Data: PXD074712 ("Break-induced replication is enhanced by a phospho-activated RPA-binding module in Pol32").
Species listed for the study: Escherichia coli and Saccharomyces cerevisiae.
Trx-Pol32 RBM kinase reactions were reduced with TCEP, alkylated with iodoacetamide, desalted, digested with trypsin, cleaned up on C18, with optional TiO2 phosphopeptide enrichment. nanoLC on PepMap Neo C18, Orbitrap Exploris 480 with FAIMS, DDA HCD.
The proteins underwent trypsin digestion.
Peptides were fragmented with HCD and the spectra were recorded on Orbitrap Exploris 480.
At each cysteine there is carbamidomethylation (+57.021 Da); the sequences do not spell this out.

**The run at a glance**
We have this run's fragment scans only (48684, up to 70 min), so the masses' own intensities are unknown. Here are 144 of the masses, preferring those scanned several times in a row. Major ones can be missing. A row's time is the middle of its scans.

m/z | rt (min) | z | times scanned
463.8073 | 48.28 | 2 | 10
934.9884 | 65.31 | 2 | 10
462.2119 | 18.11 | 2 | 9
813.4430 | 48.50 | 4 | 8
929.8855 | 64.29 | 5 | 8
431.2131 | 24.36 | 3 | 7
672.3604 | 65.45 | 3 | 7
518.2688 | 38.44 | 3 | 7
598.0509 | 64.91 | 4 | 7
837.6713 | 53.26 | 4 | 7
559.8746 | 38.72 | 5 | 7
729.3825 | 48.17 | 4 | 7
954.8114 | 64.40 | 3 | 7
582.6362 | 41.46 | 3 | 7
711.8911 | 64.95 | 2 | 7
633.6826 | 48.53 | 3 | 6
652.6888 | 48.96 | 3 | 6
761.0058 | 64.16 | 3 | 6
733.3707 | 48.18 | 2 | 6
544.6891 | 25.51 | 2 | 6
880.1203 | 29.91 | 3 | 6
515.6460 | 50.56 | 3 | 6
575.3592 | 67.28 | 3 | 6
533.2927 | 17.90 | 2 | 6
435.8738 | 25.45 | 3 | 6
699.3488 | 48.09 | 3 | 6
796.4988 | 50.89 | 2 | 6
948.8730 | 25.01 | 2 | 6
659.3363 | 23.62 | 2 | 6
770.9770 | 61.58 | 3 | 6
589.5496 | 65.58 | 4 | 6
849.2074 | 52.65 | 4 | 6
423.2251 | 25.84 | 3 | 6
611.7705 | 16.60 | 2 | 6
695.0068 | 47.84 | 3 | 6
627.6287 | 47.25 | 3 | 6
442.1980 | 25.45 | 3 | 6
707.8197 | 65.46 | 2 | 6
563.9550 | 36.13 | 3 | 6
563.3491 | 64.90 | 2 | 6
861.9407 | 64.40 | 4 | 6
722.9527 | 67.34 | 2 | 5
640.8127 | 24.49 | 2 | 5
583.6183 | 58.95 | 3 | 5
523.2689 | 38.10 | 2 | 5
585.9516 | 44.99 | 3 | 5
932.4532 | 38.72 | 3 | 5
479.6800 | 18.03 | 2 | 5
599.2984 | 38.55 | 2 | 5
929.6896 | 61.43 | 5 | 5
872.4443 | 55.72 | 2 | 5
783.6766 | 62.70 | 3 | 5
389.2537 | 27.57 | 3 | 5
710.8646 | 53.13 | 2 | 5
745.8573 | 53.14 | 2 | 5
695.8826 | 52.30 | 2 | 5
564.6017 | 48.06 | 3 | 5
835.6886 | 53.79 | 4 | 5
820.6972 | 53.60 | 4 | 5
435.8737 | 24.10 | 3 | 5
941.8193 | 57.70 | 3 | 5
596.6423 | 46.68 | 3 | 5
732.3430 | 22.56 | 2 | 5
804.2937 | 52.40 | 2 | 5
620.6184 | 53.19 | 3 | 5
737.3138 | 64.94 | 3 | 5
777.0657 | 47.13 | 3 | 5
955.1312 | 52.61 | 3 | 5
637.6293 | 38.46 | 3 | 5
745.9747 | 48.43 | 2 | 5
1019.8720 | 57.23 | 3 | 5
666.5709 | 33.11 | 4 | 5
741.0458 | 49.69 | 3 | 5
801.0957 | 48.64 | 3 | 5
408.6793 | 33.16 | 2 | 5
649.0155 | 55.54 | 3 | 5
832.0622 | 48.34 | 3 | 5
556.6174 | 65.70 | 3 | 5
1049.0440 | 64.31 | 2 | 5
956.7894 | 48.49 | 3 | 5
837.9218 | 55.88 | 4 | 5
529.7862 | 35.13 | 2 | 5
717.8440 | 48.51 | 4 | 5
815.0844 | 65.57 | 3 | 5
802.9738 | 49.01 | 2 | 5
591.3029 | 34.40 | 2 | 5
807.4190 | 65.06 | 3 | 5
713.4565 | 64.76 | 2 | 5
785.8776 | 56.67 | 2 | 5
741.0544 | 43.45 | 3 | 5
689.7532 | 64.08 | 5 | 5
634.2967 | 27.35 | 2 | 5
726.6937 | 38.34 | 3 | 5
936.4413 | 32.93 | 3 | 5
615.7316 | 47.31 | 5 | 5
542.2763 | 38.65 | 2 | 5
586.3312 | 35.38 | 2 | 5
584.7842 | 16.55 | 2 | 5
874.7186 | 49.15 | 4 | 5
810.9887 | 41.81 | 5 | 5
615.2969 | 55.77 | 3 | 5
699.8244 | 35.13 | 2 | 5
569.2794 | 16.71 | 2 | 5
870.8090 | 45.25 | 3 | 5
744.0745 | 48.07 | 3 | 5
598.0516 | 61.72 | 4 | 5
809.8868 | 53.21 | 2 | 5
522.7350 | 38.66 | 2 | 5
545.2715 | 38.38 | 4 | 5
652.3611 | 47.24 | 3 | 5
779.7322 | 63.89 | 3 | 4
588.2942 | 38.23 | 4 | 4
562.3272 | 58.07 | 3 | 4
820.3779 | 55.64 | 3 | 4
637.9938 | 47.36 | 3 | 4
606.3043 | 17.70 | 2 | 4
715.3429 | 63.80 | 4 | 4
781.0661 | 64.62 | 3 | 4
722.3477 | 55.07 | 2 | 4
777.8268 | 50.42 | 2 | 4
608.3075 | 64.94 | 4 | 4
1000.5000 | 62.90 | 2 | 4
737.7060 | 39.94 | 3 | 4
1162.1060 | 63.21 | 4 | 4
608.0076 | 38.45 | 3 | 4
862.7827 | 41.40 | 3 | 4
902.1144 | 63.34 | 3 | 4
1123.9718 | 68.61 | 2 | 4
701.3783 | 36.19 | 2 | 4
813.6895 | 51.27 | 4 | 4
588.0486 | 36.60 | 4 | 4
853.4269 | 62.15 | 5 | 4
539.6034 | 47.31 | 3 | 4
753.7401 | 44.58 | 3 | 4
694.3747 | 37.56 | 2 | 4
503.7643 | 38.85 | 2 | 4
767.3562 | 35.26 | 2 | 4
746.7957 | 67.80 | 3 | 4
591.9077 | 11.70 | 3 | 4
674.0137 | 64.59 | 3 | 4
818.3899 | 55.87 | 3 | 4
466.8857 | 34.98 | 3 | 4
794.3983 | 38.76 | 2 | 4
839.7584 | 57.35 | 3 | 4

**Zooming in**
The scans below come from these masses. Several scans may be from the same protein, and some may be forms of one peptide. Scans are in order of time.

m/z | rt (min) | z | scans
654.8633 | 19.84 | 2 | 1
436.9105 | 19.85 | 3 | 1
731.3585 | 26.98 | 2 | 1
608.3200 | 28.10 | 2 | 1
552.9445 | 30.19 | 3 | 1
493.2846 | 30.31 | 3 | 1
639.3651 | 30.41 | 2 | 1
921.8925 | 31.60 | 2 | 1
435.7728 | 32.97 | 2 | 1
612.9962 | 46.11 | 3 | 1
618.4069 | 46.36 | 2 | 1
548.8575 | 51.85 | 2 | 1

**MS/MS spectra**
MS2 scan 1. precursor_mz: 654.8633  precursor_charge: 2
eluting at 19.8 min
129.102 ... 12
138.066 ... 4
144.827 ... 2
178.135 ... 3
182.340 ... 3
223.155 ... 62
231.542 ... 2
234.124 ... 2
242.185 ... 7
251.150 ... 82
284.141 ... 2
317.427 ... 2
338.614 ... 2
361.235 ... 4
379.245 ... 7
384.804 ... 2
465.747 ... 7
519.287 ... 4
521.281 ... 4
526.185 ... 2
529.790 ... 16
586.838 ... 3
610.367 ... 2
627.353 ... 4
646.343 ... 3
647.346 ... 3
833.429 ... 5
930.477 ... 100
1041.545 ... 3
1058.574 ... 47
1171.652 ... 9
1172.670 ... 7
Call: HLKPWQSVGTR (99%)
Fragment matches: 930.48 y8 | 251.15 b2 | 223.16 a2 | 1058.57 y9 | 529.79 y9(2+) | 1171.65 y10 | 242.19 int(LK) | 379.25 b3 | 465.75 y8(2+) | 833.43 y7 | 521.28 y9-NH3(2+) | 519.29 y5 | 361.24 b3-H2O | 1041.55 y9-NH3 | 647.35 y6 | 646.34 p-NH3(2+) | 284.14 int(PW)

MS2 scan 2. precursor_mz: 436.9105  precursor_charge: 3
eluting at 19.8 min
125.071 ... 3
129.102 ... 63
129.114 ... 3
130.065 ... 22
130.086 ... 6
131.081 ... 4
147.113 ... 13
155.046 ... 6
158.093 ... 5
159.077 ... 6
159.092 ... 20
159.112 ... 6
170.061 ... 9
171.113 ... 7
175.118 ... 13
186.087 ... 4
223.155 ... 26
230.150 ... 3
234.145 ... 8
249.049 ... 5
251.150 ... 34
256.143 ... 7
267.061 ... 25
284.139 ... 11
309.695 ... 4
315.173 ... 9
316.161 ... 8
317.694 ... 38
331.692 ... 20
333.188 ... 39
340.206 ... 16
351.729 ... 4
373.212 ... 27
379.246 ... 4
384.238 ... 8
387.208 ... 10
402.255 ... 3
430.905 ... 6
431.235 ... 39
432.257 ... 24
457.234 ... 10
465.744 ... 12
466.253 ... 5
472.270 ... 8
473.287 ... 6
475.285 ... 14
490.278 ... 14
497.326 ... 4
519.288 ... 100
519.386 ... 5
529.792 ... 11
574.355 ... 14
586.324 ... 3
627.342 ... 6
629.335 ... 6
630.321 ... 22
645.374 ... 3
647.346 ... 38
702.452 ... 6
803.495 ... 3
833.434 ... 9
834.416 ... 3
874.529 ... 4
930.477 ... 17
The same neutral mass as scan 1, at another charge and at about the same time. Shared peaks include scan 1's b2, b3, y5, y6, y7, y8, y8(2+) and y9(2+).
Call: HLKPWQSVGTR (99%)
Fragment matches: 519.29 y5 | 333.19 y3 | 431.24 p-NH3(3+) | 647.35 y6 | 251.15 b2 | 223.16 a2 | 432.26 y4 | 630.32 y6-NH3 | 159.09 Imm-W | 331.69 b5(2+) | 930.48 y8 | 175.12 y1 | 465.74 y8(2+) | 529.79 y9(2+) | 284.14 int(PW) | 457.23 y8-NH3(2+) | 387.21 b6-NH3(2+) | 315.17 y3-H2O | 833.43 y7 | 316.16 y3-NH3 | 256.14 int(PW-CO) | 159.08 int(GT) | 430.91 p-H2O(3+) | 629.34 y6-H2O | 158.09 y1-NH3 | 131.08 int(GT-CO) | 379.25 b3 | 129.11 Imm-R

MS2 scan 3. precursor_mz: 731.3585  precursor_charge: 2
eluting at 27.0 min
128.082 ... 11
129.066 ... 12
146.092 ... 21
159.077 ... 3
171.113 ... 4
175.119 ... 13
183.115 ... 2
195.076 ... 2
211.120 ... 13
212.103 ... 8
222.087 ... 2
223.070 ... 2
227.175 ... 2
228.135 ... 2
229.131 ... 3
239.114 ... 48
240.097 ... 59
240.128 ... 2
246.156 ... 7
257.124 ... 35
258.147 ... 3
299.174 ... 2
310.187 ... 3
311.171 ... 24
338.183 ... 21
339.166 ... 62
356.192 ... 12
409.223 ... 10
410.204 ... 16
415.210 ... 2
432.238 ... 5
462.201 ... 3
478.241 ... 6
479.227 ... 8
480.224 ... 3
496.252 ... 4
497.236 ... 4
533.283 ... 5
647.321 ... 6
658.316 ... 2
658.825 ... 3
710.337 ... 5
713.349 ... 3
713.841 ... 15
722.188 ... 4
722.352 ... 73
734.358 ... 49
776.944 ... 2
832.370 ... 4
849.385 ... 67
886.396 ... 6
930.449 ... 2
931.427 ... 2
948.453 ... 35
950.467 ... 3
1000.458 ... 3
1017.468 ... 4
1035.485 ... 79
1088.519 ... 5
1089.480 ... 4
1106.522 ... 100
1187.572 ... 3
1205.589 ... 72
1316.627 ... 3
Call: QQVASVDSNTWAR (99%)
Fragment matches: 1106.52 y10 | 1035.49 y9 | 722.35 p-H2O(2+) | 1205.59 y11 | 849.39 y7 | 339.17 b3-NH3 | 240.10 b2-NH3 | 734.36 y6 | 239.11 b2-H2O | 948.45 y8 | 257.12 b2 | 338.18 b3-H2O | 410.20 b4-NH3 | 175.12 y1 | 356.19 b3 | 409.22 b4-H2O | 246.16 y2 | 647.32 y5 | 533.28 y4 | 432.24 y3 | 1088.52 y10-H2O | 1017.47 y9-H2O | 497.24 b5-NH3 | 496.25 b5-H2O | 171.11 int(VA) | 229.13 a2 | 1187.57 y11-H2O | 258.15 int(VAS) | 159.08 int(AS) | 1316.63 y12-NH3 | 415.21 y3-NH3 | 931.43 y8-NH3 | 228.14 int(QV) | 930.45 y8-H2O

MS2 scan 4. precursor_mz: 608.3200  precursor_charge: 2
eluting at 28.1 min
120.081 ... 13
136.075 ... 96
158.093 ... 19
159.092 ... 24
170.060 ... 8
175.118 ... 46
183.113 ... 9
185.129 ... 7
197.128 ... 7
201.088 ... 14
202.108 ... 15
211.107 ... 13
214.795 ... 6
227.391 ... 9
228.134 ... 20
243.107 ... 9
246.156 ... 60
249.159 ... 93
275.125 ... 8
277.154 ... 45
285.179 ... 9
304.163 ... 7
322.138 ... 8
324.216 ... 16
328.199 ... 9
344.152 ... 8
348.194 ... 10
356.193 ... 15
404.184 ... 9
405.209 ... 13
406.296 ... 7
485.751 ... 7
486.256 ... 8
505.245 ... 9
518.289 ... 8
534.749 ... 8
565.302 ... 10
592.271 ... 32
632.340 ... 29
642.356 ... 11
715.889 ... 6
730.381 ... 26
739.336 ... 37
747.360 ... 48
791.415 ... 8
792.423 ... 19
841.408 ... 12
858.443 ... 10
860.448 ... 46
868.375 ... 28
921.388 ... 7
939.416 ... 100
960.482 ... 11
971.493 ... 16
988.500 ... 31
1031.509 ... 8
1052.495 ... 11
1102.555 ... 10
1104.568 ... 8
Call: LNQLDNLTER (99%)
Fragment matches: 747.36 y6 | 175.12 y1 | 860.45 y7 | 988.50 y8 | 632.34 y5 | 228.13 b2 | 158.09 y1-NH3 | 971.49 y8-NH3 | 356.19 b3 | 211.11 b2-NH3 | 405.21 y3 | 1102.56 y9 | 328.20 a3 | 518.29 y4 | 485.75 y8-H2O(2+) | 304.16 y2

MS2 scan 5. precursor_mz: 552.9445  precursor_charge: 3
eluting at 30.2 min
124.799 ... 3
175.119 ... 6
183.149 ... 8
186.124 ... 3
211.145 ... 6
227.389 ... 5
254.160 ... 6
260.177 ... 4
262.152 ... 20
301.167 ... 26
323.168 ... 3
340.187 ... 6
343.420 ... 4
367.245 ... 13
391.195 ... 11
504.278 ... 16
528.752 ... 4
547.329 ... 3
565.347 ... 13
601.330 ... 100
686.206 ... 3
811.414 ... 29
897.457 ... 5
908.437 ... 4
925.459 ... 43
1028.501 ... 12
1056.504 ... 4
Call: RPLPTMDNMPIESR (99%)
Fragment matches: 601.33 y5 | 925.46 b8 | 811.41 b7 | 301.17 y5(2+) | 262.15 y2 | 504.28 y4 | 367.25 b3 | 565.35 b5 | 1028.50 a9 | 391.20 y3 | 183.15 int(PL-CO) | 175.12 y1 | 254.16 b2 | 211.15 int(PL) | 340.19 b6-NH3(2+) | 897.46 a8 | 908.44 b8-NH3 | 1056.50 b9 | 528.75 b9(2+) | 547.33 b5-H2O

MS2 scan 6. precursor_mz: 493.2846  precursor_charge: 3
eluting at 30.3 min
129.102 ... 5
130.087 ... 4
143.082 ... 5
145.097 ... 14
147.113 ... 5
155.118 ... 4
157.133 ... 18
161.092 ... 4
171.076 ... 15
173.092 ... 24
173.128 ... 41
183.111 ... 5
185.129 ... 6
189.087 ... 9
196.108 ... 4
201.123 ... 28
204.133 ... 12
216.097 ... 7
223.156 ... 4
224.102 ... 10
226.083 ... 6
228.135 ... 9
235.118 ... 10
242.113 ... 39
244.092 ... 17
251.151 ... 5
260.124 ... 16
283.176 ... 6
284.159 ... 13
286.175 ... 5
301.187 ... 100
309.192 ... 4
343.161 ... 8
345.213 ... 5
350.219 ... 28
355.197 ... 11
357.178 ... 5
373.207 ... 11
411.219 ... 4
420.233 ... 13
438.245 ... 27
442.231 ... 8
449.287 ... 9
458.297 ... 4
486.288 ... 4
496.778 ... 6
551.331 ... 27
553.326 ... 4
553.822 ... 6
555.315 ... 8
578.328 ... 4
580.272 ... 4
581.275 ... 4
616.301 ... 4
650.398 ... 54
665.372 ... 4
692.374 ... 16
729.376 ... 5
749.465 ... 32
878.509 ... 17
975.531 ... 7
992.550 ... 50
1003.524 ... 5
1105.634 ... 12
Call: ISTAINEVVLHPGK (99%)
Fragment matches: 301.19 y3 | 650.40 y6 | 992.55 y9 | 173.13 a2 | 242.11 int(STA-H2O) | 749.47 y7 | 350.22 int(VLH) | 201.12 b2 | 551.33 y5 | 438.25 y4 | 173.09 int(TA) | 157.13 int(AI-CO) | 878.51 y8 | 244.09 int(NE) | 260.12 int(STA) | 171.08 int(ST-H2O) | 145.10 int(TA-CO) | 420.23 y4-H2O | 284.16 b3-H2O | 204.13 y2 | 1105.63 y10 | 373.21 b4 | 355.20 b4-H2O | 235.12 int(HP) | 449.29 int(VVLH) | 228.14 int(IN) | 189.09 int(ST) | 343.16 int(NEV) | 442.23 int(NEVV) | 975.53 y9-NH3 | 216.10 int(NE-CO) | 283.18 y3-H2O | 496.78 y9(2+) | 226.08 int(NE-H2O) | 185.13 int(AI) | 345.21 a4 | 147.11 y1 | 286.18 int(TAI) | 729.38 b7 | 129.10 y1-H2O | 183.11 b2-H2O | 251.15 int(LH) | 357.18 int(INE) | 223.16 int(LH-CO) | 553.33 y10(2+) | 458.30 a5 | 161.09 int(ST-CO) | 486.29 b5 | 130.09 y1-NH3

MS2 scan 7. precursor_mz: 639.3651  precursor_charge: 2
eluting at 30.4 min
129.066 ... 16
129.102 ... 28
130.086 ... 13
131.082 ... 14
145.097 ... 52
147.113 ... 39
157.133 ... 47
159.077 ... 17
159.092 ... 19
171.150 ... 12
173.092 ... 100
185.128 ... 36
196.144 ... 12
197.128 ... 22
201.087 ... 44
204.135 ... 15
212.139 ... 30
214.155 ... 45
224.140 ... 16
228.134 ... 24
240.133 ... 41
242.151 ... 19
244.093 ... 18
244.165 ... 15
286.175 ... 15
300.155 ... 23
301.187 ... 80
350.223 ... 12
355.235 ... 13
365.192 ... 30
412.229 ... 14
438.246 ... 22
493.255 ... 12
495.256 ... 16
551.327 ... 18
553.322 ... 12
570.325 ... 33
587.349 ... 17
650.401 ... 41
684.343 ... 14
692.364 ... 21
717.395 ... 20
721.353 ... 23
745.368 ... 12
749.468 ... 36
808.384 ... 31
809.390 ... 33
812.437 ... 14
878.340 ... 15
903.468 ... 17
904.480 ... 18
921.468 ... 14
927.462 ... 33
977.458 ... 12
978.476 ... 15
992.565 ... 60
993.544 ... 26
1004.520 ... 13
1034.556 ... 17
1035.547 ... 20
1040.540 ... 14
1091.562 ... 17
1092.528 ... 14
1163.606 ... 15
Compared with scan 6, this peptide measures about 200.12 Da lighter. Recurring here: scan 6's y1, y2, y3, y4, y5, y6, y7 and y10(2+). Moved by the same mass: that scan's b4 to 173.09 (b2 here), b5 to 286.18 (b3 here).
Call: TAINEVVLHPGK (99%)
Fragment matches: 173.09 b2 | 301.19 y3 | 145.10 a2 | 650.40 y6 | 147.11 y1 | 749.47 y7 | 129.10 y1-H2O | 438.25 y4 | 551.33 y5 | 286.18 b3 | 204.14 y2 | 130.09 y1-NH3 | 553.32 y10(2+)

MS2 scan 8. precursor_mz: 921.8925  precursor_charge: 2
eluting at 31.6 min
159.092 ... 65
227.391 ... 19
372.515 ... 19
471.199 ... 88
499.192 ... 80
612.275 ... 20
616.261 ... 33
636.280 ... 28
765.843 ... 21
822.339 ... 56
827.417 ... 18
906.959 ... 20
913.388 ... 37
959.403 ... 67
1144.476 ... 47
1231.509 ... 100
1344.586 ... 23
Call: [-17.0265]-QSNWLSGQHGEEGGSMR (90%)
Fragment matches: 1231.51 y12 | 471.20 y9-H2O(2+) | 499.19 b4 | 959.40 y9 | 159.09 Imm-W | 822.34 y8 | 1144.48 y11 | 913.39 p-NH3(2+) | 616.26 y12(2+) | 636.28 y6 | 1344.59 y13 | 765.84 y14(2+) | 612.28 b5

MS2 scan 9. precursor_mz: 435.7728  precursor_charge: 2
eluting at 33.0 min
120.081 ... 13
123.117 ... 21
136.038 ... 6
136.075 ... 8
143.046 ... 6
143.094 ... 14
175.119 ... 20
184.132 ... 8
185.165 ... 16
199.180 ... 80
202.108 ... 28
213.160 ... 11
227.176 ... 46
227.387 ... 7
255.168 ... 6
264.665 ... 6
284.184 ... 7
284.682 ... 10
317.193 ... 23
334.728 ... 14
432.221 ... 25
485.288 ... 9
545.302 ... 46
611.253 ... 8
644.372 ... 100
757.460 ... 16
Call: LLVLDAAR (99%)
Fragment matches: 644.37 y6 | 199.18 a2 | 545.30 y5 | 227.18 b2 | 432.22 y4 | 317.19 y3 | 175.12 y1 | 757.46 y7 | 185.17 int(LV-CO) | 213.16 int(LV)

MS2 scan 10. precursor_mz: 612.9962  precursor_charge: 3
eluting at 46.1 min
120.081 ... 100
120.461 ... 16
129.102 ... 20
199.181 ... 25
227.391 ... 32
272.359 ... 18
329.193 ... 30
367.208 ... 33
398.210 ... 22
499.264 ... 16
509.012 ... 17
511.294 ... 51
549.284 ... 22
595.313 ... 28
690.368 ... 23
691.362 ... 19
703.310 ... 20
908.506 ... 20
Call: LDNRPLAQLLQMDGPR (90%)
Fragment matches: 511.29 b9(2+) | 329.19 y3 | 703.31 y6 | 908.51 b8 | 499.26 b4

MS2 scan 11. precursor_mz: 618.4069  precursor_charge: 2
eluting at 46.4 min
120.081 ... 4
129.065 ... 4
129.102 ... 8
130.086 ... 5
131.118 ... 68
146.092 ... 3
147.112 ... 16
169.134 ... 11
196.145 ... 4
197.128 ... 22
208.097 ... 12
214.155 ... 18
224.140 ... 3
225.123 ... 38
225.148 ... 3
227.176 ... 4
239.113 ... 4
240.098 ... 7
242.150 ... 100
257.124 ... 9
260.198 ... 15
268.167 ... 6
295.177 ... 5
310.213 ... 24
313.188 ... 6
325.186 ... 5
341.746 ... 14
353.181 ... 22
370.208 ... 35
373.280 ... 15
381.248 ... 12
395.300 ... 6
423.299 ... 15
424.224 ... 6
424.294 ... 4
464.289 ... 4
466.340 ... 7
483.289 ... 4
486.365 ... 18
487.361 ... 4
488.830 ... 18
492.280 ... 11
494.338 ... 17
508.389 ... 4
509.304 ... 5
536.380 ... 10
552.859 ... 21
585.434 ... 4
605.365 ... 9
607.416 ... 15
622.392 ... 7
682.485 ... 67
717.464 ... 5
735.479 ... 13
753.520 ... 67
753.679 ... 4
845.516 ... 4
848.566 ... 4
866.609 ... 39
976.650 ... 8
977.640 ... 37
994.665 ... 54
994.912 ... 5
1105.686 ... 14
Call: LQQIAPVLLLK (99%)
Fragment matches: 242.15 b2 | 682.49 y6 | 753.52 y7 | 994.67 y9 | 866.61 y8 | 225.12 b2-NH3 | 977.64 y9-NH3 | 370.21 b3 | 310.21 int(PVL) | 197.13 int(PV) | 353.18 b3-NH3 | 214.16 a2 | 486.37 y4 | 147.11 y1 | 423.30 int(PVLL) | 260.20 y2 | 373.28 y3 | 341.75 y6(2+) | 381.25 int(IAPV) | 169.13 int(PV-CO) | 536.38 int(PVLLL) | 257.12 int(QQ) | 129.10 y1-H2O | 268.17 int(APV) | 313.19 int(QIA) | 130.09 y1-NH3 | 227.18 int(LL) | 845.52 b8-H2O | 585.43 y5 | 483.29 b4 | 224.14 b2-H2O

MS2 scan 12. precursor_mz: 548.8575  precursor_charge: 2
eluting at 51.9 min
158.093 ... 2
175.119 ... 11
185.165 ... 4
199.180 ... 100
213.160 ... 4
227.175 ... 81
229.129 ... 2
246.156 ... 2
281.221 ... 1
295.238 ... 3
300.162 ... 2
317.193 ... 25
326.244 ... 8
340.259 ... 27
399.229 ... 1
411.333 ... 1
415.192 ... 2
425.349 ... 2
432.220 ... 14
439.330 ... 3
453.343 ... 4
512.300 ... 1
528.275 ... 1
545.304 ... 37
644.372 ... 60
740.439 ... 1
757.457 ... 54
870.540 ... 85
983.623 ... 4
Compared with scan 9, the neutral mass is about 226.17 Da heavier. Shared peaks include that scan's b2, y1, y3, y4, y5, y6 and y7.
Call: LILLVLDAAR (99%)
Fragment matches: 199.18 a2 | 870.54 y8 | 227.18 b2 | 644.37 y6 | 757.46 y7 | 545.30 y5 | 340.26 b3 | 317.19 y3 | 432.22 y4 | 175.12 y1 | 326.24 int(LLV) | 185.17 int(LV-CO) | 213.16 int(LV) | 983.62 y9 | 453.34 b4 | 439.33 int(ILLV) | 415.19 y4-NH3 | 246.16 y2 | 425.35 a4 | 229.13 y2-NH3 | 158.09 y1-NH3 | 528.28 y5-NH3

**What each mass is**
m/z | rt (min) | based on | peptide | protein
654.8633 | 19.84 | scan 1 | HLKPWQSVGTR | fecB
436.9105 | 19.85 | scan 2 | HLKPWQSVGTR | fecB
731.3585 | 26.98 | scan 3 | QQVASVDSNTWAR | fecB
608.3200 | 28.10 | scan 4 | LNQLDNLTER | rsd
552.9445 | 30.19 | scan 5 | RPLPTMDNMPIESR | rseB
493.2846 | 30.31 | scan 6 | ISTAINEVVLHPGK | nadK
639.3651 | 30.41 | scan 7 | TAINEVVLHPGK | nadK
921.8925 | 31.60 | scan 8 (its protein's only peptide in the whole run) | [-17.0265]-QSNWLSGQHGEEGGSMR | yjeI (rests on one peptide)
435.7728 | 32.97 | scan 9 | LLVLDAAR | rsd
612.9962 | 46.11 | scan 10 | LDNRPLAQLLQMDGPR | rseB
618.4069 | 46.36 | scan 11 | LQQIAPVLLLK | fecB
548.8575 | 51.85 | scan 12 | LILLVLDAAR | rsd

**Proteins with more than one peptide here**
- Scans 1, 2, 3 and 11: 3 peptides of Fe(3+) dicitrate-binding periplasmic protein FecB (fecB, P15028). These scans cover residues 77-87, 117-127 and 261-273 of its 300 residues.
- Scans 4, 9 and 12: 3 peptides of Regulator of sigma D (rsd, P0AFX5). These scans cover residues 2-11 and 144-153 of its 158 residues.
- Scans 5 and 10: 2 peptides of Sigma-E factor regulatory protein RseB (rseB, P0AFY0). These scans cover residues 65-80 and 239-252 of its 318 residues.
- Scans 6 and 7: 2 peptides of NAD kinase (nadK, P58057). These scans cover residues 142-155 of its 292 residues.